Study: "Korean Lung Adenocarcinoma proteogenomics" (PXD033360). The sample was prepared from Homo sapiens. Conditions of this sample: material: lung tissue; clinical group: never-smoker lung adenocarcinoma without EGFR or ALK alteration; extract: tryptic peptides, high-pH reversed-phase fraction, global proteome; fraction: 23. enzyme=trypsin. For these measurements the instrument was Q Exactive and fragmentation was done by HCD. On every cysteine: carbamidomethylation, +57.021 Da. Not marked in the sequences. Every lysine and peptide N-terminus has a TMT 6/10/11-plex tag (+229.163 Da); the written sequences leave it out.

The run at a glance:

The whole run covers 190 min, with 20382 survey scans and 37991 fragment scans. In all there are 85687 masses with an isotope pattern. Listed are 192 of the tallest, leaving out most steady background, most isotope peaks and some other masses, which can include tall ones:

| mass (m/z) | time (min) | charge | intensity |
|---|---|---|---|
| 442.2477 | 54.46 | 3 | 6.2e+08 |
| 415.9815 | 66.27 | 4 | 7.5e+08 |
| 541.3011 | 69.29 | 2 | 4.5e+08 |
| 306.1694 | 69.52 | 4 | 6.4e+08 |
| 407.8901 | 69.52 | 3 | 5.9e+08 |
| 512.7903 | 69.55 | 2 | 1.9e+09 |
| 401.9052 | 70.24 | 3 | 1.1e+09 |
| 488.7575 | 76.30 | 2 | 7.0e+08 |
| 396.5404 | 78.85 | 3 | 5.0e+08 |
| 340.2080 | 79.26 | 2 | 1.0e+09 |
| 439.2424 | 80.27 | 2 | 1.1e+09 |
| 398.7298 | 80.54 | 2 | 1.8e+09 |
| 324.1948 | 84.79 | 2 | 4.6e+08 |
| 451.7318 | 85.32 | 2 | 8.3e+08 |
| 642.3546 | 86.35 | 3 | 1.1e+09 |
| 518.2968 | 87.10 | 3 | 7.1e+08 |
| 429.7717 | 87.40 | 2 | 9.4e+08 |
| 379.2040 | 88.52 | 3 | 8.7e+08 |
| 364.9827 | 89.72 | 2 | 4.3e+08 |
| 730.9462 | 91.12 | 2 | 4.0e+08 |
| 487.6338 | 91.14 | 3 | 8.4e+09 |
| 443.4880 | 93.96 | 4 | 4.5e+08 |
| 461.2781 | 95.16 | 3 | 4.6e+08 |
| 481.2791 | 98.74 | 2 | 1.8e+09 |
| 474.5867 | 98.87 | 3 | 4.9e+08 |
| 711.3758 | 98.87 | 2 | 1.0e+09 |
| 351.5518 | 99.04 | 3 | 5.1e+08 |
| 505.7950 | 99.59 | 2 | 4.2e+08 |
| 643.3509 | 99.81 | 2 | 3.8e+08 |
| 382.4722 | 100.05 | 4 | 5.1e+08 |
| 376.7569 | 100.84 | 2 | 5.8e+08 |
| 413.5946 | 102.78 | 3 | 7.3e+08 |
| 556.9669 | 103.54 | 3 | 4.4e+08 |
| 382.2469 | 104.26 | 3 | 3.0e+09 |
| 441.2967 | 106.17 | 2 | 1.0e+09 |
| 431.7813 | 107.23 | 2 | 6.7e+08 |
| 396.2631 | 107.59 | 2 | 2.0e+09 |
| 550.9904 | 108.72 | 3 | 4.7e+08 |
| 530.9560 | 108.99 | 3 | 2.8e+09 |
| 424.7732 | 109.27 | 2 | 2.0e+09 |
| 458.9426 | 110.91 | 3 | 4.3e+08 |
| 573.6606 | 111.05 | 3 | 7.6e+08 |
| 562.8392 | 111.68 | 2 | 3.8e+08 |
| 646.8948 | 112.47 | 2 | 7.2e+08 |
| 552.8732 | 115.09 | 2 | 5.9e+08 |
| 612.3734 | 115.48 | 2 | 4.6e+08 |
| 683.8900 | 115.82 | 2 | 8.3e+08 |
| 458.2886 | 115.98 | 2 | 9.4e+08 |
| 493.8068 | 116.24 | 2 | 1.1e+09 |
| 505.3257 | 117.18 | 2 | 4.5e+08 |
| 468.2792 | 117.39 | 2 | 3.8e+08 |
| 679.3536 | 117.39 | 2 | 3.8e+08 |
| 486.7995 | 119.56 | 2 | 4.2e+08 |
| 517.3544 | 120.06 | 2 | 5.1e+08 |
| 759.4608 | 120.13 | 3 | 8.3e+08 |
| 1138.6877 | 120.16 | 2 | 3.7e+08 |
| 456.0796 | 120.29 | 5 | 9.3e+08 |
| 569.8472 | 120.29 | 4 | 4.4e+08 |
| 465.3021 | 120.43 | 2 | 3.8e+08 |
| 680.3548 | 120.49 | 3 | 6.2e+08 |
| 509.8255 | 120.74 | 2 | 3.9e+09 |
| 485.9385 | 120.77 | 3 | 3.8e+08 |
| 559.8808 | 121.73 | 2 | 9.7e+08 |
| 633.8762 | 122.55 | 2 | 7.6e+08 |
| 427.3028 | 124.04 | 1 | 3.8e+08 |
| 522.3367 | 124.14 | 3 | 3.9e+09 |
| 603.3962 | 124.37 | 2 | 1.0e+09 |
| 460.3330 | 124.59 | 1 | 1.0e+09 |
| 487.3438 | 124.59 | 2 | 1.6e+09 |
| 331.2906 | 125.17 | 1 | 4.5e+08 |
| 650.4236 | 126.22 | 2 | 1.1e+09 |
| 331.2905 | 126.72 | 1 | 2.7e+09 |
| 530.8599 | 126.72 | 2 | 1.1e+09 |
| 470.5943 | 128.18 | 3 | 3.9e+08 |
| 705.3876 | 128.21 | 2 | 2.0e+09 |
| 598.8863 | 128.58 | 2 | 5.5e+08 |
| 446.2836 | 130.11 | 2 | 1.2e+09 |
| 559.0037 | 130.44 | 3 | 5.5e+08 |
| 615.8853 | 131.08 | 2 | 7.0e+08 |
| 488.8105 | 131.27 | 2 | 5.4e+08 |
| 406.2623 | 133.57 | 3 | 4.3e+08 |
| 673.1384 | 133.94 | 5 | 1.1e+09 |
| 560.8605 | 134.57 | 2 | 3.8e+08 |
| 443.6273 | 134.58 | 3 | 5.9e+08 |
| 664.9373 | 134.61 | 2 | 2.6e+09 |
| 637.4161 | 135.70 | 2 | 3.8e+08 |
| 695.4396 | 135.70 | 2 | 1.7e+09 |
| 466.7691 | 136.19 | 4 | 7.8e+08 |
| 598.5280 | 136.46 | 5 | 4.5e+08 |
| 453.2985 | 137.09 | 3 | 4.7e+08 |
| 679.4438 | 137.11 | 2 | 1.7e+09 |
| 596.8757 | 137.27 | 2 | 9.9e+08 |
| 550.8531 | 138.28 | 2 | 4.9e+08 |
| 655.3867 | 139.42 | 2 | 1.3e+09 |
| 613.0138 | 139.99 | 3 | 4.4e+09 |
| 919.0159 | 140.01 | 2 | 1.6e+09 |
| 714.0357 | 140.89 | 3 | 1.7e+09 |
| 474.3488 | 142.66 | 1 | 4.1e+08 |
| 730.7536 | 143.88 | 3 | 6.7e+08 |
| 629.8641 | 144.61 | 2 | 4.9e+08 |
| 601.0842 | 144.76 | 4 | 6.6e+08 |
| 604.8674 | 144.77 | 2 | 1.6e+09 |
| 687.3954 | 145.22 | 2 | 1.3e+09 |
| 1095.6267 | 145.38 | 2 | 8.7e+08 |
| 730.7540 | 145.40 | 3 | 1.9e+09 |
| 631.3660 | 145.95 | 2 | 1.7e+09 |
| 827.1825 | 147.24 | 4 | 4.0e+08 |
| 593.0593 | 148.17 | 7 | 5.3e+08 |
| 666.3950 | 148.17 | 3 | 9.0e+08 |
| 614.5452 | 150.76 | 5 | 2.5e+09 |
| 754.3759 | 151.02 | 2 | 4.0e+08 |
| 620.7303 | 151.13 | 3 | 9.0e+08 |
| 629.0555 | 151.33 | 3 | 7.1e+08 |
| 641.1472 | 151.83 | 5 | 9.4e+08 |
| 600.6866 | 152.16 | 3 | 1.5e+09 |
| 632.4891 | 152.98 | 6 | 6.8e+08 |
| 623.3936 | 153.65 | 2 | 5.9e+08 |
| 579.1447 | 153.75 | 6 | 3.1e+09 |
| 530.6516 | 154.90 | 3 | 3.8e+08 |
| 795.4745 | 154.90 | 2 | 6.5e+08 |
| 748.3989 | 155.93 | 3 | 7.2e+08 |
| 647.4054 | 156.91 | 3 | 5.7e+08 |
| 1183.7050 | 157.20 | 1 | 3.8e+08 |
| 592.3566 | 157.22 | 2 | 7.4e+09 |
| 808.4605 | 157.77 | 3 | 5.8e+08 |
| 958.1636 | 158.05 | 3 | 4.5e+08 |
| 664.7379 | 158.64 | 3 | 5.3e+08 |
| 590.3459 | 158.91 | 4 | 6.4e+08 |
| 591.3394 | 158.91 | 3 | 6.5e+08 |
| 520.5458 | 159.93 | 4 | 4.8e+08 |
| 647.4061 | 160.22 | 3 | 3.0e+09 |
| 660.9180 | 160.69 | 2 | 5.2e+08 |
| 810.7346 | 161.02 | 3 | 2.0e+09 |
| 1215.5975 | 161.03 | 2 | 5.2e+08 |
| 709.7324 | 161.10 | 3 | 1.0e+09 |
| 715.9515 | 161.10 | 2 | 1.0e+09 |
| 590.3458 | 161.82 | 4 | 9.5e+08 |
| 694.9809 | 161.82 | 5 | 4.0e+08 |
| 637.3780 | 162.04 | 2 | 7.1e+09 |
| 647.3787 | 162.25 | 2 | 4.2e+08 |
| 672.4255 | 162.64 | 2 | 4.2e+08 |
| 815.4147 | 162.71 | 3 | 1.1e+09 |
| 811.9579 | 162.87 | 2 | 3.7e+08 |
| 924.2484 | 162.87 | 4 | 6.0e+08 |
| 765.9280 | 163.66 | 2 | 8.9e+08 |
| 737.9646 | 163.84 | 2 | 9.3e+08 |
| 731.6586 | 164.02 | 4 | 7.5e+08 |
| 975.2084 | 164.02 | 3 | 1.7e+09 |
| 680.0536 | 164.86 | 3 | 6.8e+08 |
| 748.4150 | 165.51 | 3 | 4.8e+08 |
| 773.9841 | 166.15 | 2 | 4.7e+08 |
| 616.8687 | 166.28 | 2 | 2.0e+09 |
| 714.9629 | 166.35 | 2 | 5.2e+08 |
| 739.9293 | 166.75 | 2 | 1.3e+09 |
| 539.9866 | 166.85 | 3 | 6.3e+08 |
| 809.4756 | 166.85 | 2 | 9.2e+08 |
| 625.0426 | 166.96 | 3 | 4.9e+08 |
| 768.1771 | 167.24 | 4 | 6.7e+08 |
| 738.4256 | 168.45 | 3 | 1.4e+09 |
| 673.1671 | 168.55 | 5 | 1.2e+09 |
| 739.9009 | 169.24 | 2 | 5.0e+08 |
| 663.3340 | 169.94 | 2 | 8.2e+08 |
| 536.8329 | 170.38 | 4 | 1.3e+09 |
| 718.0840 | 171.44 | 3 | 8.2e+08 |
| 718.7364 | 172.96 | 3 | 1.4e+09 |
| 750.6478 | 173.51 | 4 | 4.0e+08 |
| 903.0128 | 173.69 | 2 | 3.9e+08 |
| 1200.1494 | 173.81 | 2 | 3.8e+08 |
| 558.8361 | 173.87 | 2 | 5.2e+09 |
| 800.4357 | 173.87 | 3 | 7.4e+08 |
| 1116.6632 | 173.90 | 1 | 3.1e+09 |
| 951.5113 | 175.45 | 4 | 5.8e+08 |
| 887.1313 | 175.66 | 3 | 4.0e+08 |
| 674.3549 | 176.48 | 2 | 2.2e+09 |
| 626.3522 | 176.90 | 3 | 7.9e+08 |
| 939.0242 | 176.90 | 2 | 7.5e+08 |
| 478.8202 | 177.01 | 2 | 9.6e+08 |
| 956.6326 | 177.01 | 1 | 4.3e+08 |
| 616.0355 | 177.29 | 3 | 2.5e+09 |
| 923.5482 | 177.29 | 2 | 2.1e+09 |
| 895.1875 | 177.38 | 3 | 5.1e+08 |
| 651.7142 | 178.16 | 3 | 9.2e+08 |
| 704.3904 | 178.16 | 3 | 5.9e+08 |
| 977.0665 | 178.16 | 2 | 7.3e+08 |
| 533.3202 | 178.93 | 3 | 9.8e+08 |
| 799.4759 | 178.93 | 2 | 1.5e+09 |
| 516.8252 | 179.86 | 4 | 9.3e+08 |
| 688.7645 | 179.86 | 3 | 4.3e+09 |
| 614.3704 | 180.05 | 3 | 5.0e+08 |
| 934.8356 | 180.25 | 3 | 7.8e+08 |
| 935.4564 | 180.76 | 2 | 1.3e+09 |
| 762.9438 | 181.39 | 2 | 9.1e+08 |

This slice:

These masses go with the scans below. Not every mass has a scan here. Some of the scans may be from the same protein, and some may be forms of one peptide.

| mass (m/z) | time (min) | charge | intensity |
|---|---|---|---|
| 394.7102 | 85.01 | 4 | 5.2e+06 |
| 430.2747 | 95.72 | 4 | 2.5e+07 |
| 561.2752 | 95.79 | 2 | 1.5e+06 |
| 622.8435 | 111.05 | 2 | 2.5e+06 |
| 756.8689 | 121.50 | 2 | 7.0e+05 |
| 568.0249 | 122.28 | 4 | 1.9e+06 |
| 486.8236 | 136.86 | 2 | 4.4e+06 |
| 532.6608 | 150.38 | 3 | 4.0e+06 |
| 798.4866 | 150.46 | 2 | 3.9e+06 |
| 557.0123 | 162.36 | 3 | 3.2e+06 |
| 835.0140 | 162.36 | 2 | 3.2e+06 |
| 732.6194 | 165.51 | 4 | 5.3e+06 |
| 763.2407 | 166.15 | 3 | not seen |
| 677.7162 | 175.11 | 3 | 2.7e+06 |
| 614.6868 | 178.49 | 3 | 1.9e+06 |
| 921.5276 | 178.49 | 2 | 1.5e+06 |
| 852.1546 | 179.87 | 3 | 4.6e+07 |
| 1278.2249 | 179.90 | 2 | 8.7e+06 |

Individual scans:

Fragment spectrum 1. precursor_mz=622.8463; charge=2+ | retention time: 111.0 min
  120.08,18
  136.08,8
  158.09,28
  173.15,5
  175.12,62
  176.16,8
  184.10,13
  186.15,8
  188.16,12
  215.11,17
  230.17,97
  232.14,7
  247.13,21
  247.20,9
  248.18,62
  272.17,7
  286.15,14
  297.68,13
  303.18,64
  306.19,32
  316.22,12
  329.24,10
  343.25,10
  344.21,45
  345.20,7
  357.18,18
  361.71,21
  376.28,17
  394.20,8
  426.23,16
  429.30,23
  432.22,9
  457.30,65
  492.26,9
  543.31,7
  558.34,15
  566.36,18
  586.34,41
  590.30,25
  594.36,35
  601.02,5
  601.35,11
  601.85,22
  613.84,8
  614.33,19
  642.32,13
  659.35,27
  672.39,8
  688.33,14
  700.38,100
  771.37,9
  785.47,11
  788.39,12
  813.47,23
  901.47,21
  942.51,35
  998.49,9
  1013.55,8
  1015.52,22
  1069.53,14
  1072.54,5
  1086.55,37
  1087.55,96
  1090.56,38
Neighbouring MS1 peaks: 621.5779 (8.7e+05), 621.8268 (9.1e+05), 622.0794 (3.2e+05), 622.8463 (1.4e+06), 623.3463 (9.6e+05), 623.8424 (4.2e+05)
Suggested sequence: NLENIEAGR
ID confidence: 99%
Protein: Neurobeachin-like protein 2 (NBEAL2, Q6ZNJ1)
Marked peaks:
y1-NH3: 158.09
y1: 175.12
y2-NH3: 215.11
whole tag: 230.17
y2: 232.14
y3-NH3: 286.15
y3: 303.18
a1: 316.22
b1: 344.21
int. LEN: 357.18
a2: 429.30
y4: 432.22
b2: 457.30
a3: 558.34
b3: 586.34
precursor-H2O++: 613.84
precursor-NH3++: 614.33
y6-NH3: 642.32
y6: 659.35
a4: 672.39
b4: 700.38
a5: 785.47
y7: 788.39
b5: 813.47
y8: 901.47
b6: 942.51
b7: 1013.55

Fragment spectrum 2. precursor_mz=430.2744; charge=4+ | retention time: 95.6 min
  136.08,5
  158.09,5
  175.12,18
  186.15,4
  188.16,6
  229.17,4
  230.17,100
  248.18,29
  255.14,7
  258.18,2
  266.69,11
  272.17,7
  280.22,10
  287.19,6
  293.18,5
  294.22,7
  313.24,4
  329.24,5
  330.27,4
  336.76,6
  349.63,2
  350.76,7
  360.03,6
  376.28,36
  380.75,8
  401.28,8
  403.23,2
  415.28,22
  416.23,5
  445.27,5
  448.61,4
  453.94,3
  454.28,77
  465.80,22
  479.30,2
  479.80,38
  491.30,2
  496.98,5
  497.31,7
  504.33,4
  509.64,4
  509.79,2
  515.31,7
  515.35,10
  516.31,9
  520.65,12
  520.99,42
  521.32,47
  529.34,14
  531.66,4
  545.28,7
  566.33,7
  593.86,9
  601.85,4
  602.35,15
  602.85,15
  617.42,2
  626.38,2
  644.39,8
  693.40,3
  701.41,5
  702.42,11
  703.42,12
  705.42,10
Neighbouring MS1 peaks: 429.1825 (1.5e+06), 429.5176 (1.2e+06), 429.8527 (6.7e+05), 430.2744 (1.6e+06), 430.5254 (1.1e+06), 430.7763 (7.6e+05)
Suggested sequence: KLEEVERK
ID confidence: 99%
Protein: Eukaryotic translation initiation factor 3 subunit A (EIF3A, Q14152)
Marked peaks:
whole tag: 230.17
y2-NH3++: 258.18
y2++: 266.69
b1++: 294.22
b2++: 350.76
y1: 376.28
y4++: 380.75
b3++: 415.28
y5++: 445.27
b4++: 479.80
y6++: 509.79
y2-NH3: 515.35
b5++: 529.34
y7++: 566.33
b6++: 593.86
y3-NH3: 644.39

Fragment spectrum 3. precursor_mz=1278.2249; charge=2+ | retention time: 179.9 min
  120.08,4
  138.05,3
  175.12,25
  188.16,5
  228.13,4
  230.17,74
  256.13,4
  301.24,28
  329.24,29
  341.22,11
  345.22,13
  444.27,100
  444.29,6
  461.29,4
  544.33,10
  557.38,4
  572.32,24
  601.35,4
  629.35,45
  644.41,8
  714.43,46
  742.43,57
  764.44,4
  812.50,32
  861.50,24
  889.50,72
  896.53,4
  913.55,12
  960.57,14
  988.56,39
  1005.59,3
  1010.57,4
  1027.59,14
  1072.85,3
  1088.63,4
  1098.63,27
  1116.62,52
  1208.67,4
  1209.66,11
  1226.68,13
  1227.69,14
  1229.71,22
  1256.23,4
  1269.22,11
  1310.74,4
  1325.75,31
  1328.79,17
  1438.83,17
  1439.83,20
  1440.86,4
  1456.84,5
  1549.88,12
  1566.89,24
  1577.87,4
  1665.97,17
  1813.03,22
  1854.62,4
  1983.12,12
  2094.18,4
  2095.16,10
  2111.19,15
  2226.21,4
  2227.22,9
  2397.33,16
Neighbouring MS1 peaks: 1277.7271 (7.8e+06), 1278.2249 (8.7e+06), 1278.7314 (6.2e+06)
Suggested sequence: VDQGLFVQLVQANTPASLVGLR with an M+1 precursor
ID confidence: 90%
Protein: Syntenin-2 (SDCBP2, Q9H190)
Marked peaks:
F immonium: 120.08
y1: 175.12
int. VQ: 228.13
whole tag: 230.17
int. PAS: 256.13
a1: 301.24
b1: 329.24
int. VQL: 341.22
y3: 345.22
b2: 444.27
y4: 444.29
a3: 544.33
y5: 557.38
b3: 572.32
a4: 601.35
b4: 629.35
y6: 644.41
a5: 714.43
b5: 742.43
y8: 812.50
a6: 861.50
b6: 889.50
y9: 913.55
a7: 960.57
b7: 988.56
y10-NH3: 1010.57
y10: 1027.59
a8: 1088.63
y11: 1098.63
b8: 1116.62
y12-H2O: 1208.67
y12-NH3: 1209.66
y12: 1226.68
y12 isotope: 1227.69
b9: 1229.71
precursor-NH3++: 1269.22
y13: 1325.75
b10: 1328.79
y14: 1438.83
y14 isotope: 1439.83
b11: 1456.84
y15-NH3: 1549.88
y15: 1566.89
y16: 1665.97
y17: 1813.03
y19: 1983.12
b18: 2111.19
y21: 2226.21
y21 isotope: 2227.22

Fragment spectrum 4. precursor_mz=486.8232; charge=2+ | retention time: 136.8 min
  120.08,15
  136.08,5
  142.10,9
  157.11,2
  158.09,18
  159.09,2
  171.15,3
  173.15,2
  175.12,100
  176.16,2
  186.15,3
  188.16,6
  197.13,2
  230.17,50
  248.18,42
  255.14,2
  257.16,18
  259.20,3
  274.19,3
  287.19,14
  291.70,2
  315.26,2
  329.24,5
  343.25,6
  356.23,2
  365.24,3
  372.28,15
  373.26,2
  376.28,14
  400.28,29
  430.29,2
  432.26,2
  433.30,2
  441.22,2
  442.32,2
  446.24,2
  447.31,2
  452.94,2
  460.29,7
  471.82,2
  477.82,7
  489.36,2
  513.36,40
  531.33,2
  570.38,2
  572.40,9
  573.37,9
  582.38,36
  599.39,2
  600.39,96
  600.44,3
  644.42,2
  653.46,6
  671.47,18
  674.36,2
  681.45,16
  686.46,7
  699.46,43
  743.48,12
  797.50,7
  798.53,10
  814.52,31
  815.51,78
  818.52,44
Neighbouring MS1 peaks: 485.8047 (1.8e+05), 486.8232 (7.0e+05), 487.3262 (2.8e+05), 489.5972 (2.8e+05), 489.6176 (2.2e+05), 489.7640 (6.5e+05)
Suggested sequence: GLLSVVR
ID confidence: 99%
Protein: Neurobeachin-like protein 2 (NBEAL2, Q6ZNJ1)
Marked peaks:
y1-H2O: 157.11
y1-NH3: 158.09
y1: 175.12
whole tag: 230.17
y2-NH3: 257.16
a1: 259.20
y2: 274.19
b1: 287.19
y3-NH3: 356.23
a2: 372.28
y3: 373.26
b2: 400.28
y4: 460.29
precursor-H2O++: 477.82
b3: 513.36
a4: 572.40
y5: 573.37
b4-H2O: 582.38
b4: 600.39
a5: 671.47
b5-H2O: 681.45
y6: 686.46
b5: 699.46
b6: 798.53

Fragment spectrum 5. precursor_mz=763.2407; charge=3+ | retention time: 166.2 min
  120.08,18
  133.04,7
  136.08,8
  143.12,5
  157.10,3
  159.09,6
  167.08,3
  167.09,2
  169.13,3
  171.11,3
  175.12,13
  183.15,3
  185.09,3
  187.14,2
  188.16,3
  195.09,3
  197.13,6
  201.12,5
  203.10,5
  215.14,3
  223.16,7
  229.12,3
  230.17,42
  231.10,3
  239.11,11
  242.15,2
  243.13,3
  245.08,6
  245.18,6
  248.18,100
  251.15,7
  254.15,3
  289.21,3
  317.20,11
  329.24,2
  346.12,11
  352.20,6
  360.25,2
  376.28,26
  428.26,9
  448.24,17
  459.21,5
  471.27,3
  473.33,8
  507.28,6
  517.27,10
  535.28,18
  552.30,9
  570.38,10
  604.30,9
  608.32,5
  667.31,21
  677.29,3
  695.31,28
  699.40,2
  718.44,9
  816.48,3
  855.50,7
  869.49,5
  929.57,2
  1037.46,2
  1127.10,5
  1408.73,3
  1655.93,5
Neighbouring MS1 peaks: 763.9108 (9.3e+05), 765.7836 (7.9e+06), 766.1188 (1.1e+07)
Suggested sequence: no confident match

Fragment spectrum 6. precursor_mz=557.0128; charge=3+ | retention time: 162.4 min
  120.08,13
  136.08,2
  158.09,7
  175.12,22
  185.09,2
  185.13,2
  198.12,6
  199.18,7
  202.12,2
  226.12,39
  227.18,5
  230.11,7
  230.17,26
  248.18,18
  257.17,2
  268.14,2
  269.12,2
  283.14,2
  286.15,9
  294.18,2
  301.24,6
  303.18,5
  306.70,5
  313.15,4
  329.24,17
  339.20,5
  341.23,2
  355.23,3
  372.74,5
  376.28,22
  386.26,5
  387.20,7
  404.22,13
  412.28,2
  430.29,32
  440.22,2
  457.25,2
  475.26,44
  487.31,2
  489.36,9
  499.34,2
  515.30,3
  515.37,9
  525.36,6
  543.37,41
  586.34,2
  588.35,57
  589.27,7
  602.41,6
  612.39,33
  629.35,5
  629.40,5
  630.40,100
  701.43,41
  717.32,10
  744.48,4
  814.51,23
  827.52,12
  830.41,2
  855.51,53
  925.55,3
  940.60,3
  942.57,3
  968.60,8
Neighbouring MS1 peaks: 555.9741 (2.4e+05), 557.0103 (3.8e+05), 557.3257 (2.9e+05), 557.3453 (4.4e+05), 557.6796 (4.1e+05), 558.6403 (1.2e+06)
Suggested sequence: VTISPQLLLATQR
ID confidence: 99%
Protein: Metal transporter CNNM3 (CNNM3, Q8NE01)
Marked peaks:
y1-NH3: 158.09
y1: 175.12
int. SP: 185.09
int. LA: 185.13
int. PQ-CO: 198.12
int. LL-CO: 199.18
int. TQ-CO: 202.12
int. PQ: 226.12
int. LL: 227.18
int. TQ: 230.11
whole tag: 230.17
y2-NH3: 286.15
a1: 301.24
y2: 303.18
int. SPQ: 313.15
b1: 329.24
int. PQL: 339.20
y3-NH3: 387.20
y3: 404.22
b2-H2O: 412.28
b2: 430.29
y4-H2O: 457.25
y4: 475.26
a3: 515.37
b3-H2O: 525.36
b3: 543.37
y5: 588.35
a4: 602.41
b4-H2O: 612.39
b4: 630.40
y6: 701.43
y7: 814.51
a6: 827.52
b6: 855.51
y8-NH3: 925.55
a7: 940.60
y8: 942.57
b7: 968.60

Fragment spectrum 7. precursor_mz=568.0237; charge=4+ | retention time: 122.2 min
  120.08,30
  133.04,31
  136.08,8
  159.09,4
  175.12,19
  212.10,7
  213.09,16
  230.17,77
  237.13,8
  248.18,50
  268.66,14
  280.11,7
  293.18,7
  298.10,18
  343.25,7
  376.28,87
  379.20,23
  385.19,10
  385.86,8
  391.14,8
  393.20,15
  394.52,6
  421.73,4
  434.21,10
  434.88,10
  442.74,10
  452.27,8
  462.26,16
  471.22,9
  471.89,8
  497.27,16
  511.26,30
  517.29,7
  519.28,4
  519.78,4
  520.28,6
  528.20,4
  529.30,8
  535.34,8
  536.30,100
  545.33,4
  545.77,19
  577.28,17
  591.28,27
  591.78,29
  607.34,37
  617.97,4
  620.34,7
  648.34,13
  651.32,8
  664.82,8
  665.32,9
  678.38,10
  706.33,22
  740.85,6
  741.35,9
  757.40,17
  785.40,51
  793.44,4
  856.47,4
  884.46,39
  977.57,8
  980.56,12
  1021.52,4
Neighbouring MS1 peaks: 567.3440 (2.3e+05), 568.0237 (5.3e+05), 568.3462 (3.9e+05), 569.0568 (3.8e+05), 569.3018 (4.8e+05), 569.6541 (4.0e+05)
Suggested sequence: MTWHVHCFTCAACK with an M+2 precursor
ID confidence: 99%
Protein: PDZ and LIM domain protein 7 (PDLIM7, Q9NR12)
Marked peaks:
F immonium: 120.08
C(cam) immonium: 133.04
W immonium: 159.09
whole tag: 230.17
int. HV: 237.13
y2++: 268.66
int. HC: 298.10
y1: 376.28
b4++: 393.20
b7+++: 394.52
b5++: 442.74
b2: 462.26
b6++: 511.26
y2-NH3: 519.28
y2-NH3 isotope: 520.28
y2: 536.30
b7++: 591.28
b7++ isotope: 591.78
y3: 607.34
a3: 620.34
b3: 648.34
b8++: 664.82
b8++ isotope: 665.32
y4: 678.38
b9-H2O++: 706.33
a4: 757.40
b4: 785.40
a5: 856.47
b5: 884.46
b6: 1021.52

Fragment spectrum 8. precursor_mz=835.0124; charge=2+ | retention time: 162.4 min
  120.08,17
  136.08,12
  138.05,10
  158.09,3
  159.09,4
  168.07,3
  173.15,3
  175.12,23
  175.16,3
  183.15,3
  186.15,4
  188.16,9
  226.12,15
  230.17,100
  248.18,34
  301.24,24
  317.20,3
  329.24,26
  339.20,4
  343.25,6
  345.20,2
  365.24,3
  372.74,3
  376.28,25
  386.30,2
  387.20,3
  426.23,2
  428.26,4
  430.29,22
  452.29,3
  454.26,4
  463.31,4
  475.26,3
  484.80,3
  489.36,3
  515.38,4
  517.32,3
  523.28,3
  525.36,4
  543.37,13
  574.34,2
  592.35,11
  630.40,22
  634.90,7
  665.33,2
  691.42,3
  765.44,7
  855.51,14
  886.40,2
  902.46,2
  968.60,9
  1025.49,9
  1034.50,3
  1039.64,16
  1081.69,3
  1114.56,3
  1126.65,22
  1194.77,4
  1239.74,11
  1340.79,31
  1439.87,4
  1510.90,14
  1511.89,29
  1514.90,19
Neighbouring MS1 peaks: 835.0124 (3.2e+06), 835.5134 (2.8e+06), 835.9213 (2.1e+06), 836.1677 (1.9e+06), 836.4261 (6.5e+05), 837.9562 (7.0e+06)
Same neutral mass as scan 6, in a different charge state and at about the same time. Shared peaks include that scan's b1, b2, b3, b4, b6, b7, y1 and y4.
Suggested sequence: VTISPQLLLATQR
ID confidence: 99%
Protein: Metal transporter CNNM3 (CNNM3, Q8NE01)
Marked peaks:
y1-NH3: 158.09
y1: 175.12
whole tag: 230.17
a1: 301.24
b1: 329.24
int. PQL: 339.20
y3-NH3: 387.20
int. ISPQ: 426.23
b2: 430.29
int. PQLL: 452.29
y4: 475.26
a3: 515.38
b3-H2O: 525.36
b3: 543.37
b4: 630.40
b6: 855.51
b7: 968.60
b8: 1081.69
y10: 1126.65
b9: 1194.77
y11: 1239.74
y12: 1340.79

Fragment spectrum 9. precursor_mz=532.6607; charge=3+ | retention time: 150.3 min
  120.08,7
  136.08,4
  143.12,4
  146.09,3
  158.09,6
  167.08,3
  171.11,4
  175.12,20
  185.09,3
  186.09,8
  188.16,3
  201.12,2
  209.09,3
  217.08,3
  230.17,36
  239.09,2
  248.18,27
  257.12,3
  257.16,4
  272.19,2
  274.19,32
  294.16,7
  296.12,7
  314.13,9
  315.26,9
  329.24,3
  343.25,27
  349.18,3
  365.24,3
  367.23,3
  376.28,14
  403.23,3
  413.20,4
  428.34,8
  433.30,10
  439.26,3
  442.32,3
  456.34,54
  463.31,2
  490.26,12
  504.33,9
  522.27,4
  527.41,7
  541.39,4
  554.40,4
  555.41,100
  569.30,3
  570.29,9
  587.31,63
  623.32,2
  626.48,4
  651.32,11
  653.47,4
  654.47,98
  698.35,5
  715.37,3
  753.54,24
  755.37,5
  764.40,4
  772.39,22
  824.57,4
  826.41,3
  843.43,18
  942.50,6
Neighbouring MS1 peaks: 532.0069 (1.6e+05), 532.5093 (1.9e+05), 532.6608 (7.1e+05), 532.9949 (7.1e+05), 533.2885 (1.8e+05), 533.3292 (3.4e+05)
Suggested sequence: LIVVVAGQPSEVR
ID confidence: 99%
Protein: Neurobeachin-like protein 2 (NBEAL2, Q6ZNJ1)
Marked peaks:
int. VA-CO: 143.12
y1-NH3: 158.09
int. PS-H2O: 167.08
int. VA: 171.11
y1: 175.12
int. PS: 185.09
int. GQ: 186.09
int. SE: 217.08
whole tag: 230.17
int. AGQ: 257.12
y2-NH3: 257.16
y2: 274.19
y5++: 294.16
int. PSE-H2O: 296.12
int. PSE: 314.13
a1: 315.26
b1: 343.25
y6-H2O++: 349.18
y3: 403.23
int. PSEV: 413.20
a2: 428.34
b2: 456.34
y4: 490.26
a3: 527.41
b3: 555.41
y5-H2O: 569.30
y5-NH3: 570.29
y5: 587.31
a4: 626.48
b4: 654.47
y6-NH3: 698.35
y6: 715.37
b5: 753.54
y7-NH3: 755.37
y7: 772.39
b6: 824.57
y8-NH3: 826.41
y8: 843.43
y9: 942.50

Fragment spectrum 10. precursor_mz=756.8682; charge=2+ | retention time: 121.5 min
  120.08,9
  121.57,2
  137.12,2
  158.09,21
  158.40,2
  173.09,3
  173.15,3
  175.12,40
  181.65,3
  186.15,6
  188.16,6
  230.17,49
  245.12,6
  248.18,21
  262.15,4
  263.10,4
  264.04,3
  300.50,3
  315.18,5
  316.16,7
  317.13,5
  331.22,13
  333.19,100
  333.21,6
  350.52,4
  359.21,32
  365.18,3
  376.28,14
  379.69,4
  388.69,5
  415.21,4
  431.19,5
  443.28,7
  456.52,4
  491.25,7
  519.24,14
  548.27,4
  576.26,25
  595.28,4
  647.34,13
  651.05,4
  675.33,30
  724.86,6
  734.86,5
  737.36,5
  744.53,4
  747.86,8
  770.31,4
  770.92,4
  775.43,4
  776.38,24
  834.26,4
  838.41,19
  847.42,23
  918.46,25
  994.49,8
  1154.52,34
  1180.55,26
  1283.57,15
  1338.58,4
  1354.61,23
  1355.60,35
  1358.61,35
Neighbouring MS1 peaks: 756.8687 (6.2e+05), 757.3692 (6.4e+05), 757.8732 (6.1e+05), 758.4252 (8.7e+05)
Suggested sequence: ECGVTAAFDASR
ID confidence: 99%
Protein: Numb-like protein (NUMBL, Q9Y6R0)
Marked peaks:
F immonium: 120.08
y1-NH3: 158.09
int. TA: 173.09
y1: 175.12
whole tag: 230.17
y2-NH3: 245.12
y2: 262.15
int. FD: 263.10
y3-H2O: 315.18
y3-NH3: 316.16
int. CGV: 317.13
a1: 331.22
y3: 333.19
b1: 359.21
y4-NH3: 431.19
a2: 491.25
b2: 519.24
a3: 548.27
b3: 576.26
y5: 595.28
a4: 647.34
b4: 675.33
y7: 737.36
precursor-H2O++: 747.86
b5: 776.38
y8: 838.41
b6: 847.42
b7: 918.46
y10: 994.49
y11: 1154.52
b9: 1180.55

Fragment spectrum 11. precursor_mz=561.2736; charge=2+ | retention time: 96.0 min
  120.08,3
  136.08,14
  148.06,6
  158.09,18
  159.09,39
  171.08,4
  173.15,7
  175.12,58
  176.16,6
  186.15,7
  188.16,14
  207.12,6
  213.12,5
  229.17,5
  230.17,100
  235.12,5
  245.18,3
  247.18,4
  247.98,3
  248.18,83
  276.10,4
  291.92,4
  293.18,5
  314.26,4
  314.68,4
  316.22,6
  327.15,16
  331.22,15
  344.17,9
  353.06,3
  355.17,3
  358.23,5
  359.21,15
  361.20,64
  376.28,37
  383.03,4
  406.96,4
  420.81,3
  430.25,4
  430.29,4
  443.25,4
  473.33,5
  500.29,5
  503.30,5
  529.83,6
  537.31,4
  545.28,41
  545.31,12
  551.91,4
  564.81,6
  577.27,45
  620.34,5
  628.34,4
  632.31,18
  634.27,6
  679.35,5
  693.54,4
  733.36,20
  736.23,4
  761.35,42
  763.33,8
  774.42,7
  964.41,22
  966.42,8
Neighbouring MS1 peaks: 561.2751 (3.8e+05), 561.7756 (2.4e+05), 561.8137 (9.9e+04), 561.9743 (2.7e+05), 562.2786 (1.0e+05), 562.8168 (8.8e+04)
Suggested sequence: EADSEWR
ID confidence: 98%
Protein: Eukaryotic translation initiation factor 3 subunit A (EIF3A, Q14152)
Marked peaks:
y1-NH3: 158.09
W immonium: 159.09
y1: 175.12
whole tag: 230.17
a1: 331.22
y2-NH3: 344.17
b1: 359.21
y2: 361.20
b2: 430.25
b3: 545.28
y4: 577.27
b4: 632.31
a5: 733.36
b5: 761.35
y6: 763.33

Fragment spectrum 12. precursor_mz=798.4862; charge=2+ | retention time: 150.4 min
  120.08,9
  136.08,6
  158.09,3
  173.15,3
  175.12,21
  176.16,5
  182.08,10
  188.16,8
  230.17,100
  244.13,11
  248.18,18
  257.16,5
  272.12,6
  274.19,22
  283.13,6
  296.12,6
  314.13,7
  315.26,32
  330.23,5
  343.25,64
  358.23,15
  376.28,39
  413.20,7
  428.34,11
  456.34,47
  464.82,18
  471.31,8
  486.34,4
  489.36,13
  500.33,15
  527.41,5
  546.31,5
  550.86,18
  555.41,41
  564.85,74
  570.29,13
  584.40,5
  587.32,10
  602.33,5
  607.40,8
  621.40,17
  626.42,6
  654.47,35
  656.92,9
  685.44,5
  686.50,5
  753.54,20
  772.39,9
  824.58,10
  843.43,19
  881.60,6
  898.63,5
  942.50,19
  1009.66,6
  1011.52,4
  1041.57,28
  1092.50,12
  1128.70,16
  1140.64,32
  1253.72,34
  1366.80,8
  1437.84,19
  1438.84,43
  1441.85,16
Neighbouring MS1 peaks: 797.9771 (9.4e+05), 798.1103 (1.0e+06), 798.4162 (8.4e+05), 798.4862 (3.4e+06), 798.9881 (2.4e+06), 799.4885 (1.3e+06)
The same neutral mass as scan 9, in a different charge state and at about the same time. The peaks in common include scan 9's b5, b6, y1, y2, y5, y7, y8 and y9.
Suggested sequence: LIVVVAGQPSEVR
ID confidence: 99%
Protein: Neurobeachin-like protein 2 (NBEAL2, Q6ZNJ1)
Marked peaks:
y1-NH3: 158.09
y1: 175.12
whole tag: 230.17
y2-NH3: 257.16
y2: 274.19
int. PSE-H2O: 296.12
int. PSE: 314.13
a1: 315.26
b1: 343.25
int. PSEV: 413.20
a2: 428.34
b2: 456.34
a3: 527.41
b3: 555.41
y5-NH3: 570.29
y5: 587.32
b4: 654.47
b5: 753.54
y7: 772.39
b6: 824.58
y8: 843.43
b7: 881.60
y9: 942.50
b8: 1009.66
y10: 1041.57
y11: 1140.64
y12: 1253.72

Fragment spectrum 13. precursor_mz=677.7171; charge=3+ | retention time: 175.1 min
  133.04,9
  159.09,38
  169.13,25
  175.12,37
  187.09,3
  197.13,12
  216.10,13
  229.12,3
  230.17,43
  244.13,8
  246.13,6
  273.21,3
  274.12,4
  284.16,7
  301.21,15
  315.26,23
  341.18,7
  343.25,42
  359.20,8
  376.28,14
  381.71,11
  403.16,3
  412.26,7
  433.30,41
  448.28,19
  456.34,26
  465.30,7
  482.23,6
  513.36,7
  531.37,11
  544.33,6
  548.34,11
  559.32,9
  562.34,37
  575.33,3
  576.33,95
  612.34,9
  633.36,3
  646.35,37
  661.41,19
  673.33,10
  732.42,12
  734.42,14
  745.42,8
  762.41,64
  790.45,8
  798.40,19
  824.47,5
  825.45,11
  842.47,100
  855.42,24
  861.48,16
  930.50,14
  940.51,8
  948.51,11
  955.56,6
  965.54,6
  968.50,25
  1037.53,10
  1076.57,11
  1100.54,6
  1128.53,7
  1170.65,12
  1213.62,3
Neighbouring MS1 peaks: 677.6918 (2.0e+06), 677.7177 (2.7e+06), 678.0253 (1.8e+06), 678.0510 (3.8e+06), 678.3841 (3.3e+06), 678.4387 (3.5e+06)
Suggested sequence: AFQWVSQLPVSGVLDR
ID confidence: 90%
Protein: Matrix metalloproteinase-28 (MMP28, Q9H239)
Marked peaks:
W immonium: 159.09
int. PV-CO: 169.13
y1: 175.12
int. PV: 197.13
int. SQ: 216.10
int. LD: 229.12
whole tag: 230.17
int. VSG: 244.13
a1: 273.21
int. PVS: 284.16
b1: 301.21
int. PVSG: 341.18
b2: 448.28
a3: 548.34
y5: 559.32
b3: 576.33
y6: 646.35
a4: 734.42
y7: 745.42
b4: 762.41
y8-H2O: 824.47
y8-NH3: 825.45
y8: 842.47
b5: 861.48
b6-H2O: 930.50
b6: 948.51
y9: 955.56
b7: 1076.57
y11: 1170.65

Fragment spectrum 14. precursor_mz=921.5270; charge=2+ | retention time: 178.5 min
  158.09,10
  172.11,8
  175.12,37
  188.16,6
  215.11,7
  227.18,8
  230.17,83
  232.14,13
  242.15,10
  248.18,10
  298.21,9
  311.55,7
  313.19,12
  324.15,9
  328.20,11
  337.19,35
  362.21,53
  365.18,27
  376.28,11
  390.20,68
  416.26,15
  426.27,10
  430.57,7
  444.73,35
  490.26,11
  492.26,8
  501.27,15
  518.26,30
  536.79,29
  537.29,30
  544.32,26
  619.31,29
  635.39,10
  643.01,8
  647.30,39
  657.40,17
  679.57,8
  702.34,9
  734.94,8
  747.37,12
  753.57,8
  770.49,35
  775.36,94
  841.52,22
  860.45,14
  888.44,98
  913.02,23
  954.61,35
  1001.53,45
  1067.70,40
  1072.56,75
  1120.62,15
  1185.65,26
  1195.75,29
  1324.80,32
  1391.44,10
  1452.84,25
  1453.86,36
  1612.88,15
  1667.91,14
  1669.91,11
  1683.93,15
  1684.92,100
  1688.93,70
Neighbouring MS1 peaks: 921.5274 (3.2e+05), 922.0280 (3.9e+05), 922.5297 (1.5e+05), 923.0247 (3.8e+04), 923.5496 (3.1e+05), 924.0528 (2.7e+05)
Suggested sequence: CQEQLLALLQALGR
ID confidence: 99%
Protein: Neurobeachin-like protein 2 (NBEAL2, Q6ZNJ1)
Marked peaks:
y1-NH3: 158.09
y1: 175.12
y2-NH3: 215.11
int. LL: 227.18
whole tag: 230.17
y2: 232.14
int. QL: 242.15
int. LLA: 298.21
int. LQA: 313.19
y3-NH3: 328.20
a1: 362.21
b1: 390.20
y4: 416.26
int. QLLA: 426.27
a2: 490.26
b2: 518.26
y5: 544.32
a3: 619.31
b3: 647.30
y6: 657.40
a4: 747.37
y7: 770.49
b4: 775.36
y8: 841.52
a5: 860.45
b5: 888.44
precursor-NH3++: 913.02
y9: 954.61
b6: 1001.53
y10: 1067.70
b7: 1072.56
b8: 1185.65
y11: 1195.75
y12: 1324.80
y13: 1452.84

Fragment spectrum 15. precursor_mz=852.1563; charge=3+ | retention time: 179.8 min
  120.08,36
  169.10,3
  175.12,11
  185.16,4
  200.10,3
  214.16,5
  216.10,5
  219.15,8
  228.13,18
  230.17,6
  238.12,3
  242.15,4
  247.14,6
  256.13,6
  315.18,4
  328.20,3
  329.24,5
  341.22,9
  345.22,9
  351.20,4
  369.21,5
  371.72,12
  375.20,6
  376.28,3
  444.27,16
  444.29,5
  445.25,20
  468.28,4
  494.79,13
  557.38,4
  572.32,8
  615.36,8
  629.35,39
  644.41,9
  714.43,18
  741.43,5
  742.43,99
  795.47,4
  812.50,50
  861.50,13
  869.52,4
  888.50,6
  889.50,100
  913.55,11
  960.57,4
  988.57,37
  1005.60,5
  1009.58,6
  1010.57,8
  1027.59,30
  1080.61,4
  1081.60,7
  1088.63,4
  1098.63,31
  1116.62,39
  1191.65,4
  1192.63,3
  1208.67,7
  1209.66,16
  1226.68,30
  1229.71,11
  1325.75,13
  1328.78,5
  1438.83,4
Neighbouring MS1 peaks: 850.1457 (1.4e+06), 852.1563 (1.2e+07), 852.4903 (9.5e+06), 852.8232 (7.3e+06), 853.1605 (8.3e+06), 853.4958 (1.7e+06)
Suggested sequence: VDQGLFVQLVQANTPASLVGLR
ID confidence: 99%
Protein: Syntenin-2 (SDCBP2, Q9H190)
Marked peaks:
F immonium: 120.08
int. PA: 169.10
y1: 175.12
int. QA: 200.10
int. QL-CO: 214.16
int. NT: 216.10
int. FV-CO: 219.15
int. VQ: 228.13
whole tag: 230.17
int. PAS-H2O: 238.12
int. QL: 242.15
int. FV: 247.14
int. PAS: 256.13
y3-NH3: 328.20
b1: 329.24
int. VQL: 341.22
y3: 345.22
int. PASL: 369.21
int. FVQ: 375.20
b2: 444.27
y4: 444.29
int. PASLV: 468.28
y5: 557.38
b3: 572.32
b4: 629.35
y6: 644.41
a5: 714.43
b5: 742.43
y8-NH3: 795.47
y8: 812.50
a6: 861.50
b6: 889.50
y9: 913.55
a7: 960.57
b7: 988.57
y10-H2O: 1009.58
y10-NH3: 1010.57
y10: 1027.59
y11-H2O: 1080.61
y11-NH3: 1081.60
a8: 1088.63
y11: 1098.63
b8: 1116.62
y12-H2O: 1208.67
y12-NH3: 1209.66
y12: 1226.68
b9: 1229.71
y13: 1325.75
b10: 1328.78
y14: 1438.83

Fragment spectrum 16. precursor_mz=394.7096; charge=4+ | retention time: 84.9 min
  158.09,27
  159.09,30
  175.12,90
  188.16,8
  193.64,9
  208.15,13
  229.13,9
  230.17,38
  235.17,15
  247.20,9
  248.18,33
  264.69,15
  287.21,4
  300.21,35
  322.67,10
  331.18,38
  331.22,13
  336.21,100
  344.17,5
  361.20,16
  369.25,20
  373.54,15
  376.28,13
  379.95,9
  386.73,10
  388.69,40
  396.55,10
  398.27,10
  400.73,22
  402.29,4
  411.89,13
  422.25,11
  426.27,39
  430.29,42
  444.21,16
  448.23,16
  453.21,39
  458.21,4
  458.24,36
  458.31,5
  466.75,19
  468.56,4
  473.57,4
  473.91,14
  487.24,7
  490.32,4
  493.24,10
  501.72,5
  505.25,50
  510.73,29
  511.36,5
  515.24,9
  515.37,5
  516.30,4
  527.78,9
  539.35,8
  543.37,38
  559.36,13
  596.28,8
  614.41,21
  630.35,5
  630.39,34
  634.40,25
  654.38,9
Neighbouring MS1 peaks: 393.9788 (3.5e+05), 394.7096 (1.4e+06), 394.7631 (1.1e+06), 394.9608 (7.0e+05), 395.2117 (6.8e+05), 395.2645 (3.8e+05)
Suggested sequence: RGLDEDRGSWR
ID confidence: 99%
Protein: Eukaryotic translation initiation factor 3 subunit A (EIF3A, Q14152)
Marked peaks:
y1-NH3: 158.09
W immonium: 159.09
y1: 175.12
b1++: 193.64
whole tag: 230.17
y5-NH3++: 322.67
y5++: 331.18
b4++: 336.21
y2-NH3: 344.17
y2: 361.20
y6++: 388.69
b5++: 400.73
b2-NH3: 426.27
y7-H2O++: 444.21
y3: 448.23
y7++: 453.21
b6++: 458.24
y4-H2O: 487.24
y8-H2O++: 501.72
y4: 505.25
y8++: 510.73
b7-NH3++: 527.78
b3-NH3: 539.35
b4-NH3: 654.38

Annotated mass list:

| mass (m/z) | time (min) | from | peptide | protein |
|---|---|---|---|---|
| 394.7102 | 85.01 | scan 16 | RGLDEDRGSWR | EIF3A |
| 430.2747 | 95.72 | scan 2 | KLEEVERK | EIF3A |
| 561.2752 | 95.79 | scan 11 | EADSEWR | EIF3A |
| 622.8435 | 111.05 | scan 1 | NLENIEAGR | NBEAL2 |
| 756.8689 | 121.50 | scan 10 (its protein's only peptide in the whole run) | ECGVTAAFDASR | NUMBL (rests on one peptide) |
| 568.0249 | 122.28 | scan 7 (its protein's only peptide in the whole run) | MTWHVHCFTCAACK with an M+2 precursor | PDLIM7 (rests on one peptide) |
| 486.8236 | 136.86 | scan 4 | GLLSVVR | NBEAL2 |
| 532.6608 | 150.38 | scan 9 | LIVVVAGQPSEVR | NBEAL2 |
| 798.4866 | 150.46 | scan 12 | LIVVVAGQPSEVR | NBEAL2 |
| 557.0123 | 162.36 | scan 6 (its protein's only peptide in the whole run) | VTISPQLLLATQR | CNNM3 (rests on one peptide) |
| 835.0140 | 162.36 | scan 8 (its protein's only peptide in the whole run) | VTISPQLLLATQR | CNNM3 (rests on one peptide) |
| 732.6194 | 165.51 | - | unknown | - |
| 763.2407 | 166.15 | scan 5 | unknown | - |
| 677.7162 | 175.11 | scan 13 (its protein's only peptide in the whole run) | AFQWVSQLPVSGVLDR | MMP28 (rests on one peptide) |
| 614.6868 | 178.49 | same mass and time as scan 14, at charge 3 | CQEQLLALLQALGR | NBEAL2 |
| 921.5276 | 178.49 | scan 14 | CQEQLLALLQALGR | NBEAL2 |
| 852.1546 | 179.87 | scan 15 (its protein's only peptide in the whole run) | VDQGLFVQLVQANTPASLVGLR | SDCBP2 (rests on one peptide) |
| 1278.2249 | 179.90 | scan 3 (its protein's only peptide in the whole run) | VDQGLFVQLVQANTPASLVGLR with an M+1 precursor | SDCBP2 (rests on one peptide) |

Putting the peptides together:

- Scans 1, 4, 9, 12 and 14: 4 peptides of Neurobeachin-like protein 2 (NBEAL2, Q6ZNJ1). These scans cover residues 91-99, 228-234, 512-525 and 2711-2723 of its 2754 residues.
- Scans 2, 11 and 16: 3 peptides of Eukaryotic translation initiation factor 3 subunit A (EIF3A, Q14152). These scans cover residues 850-857, 904-910 and 1020-1030 of its 1382 residues.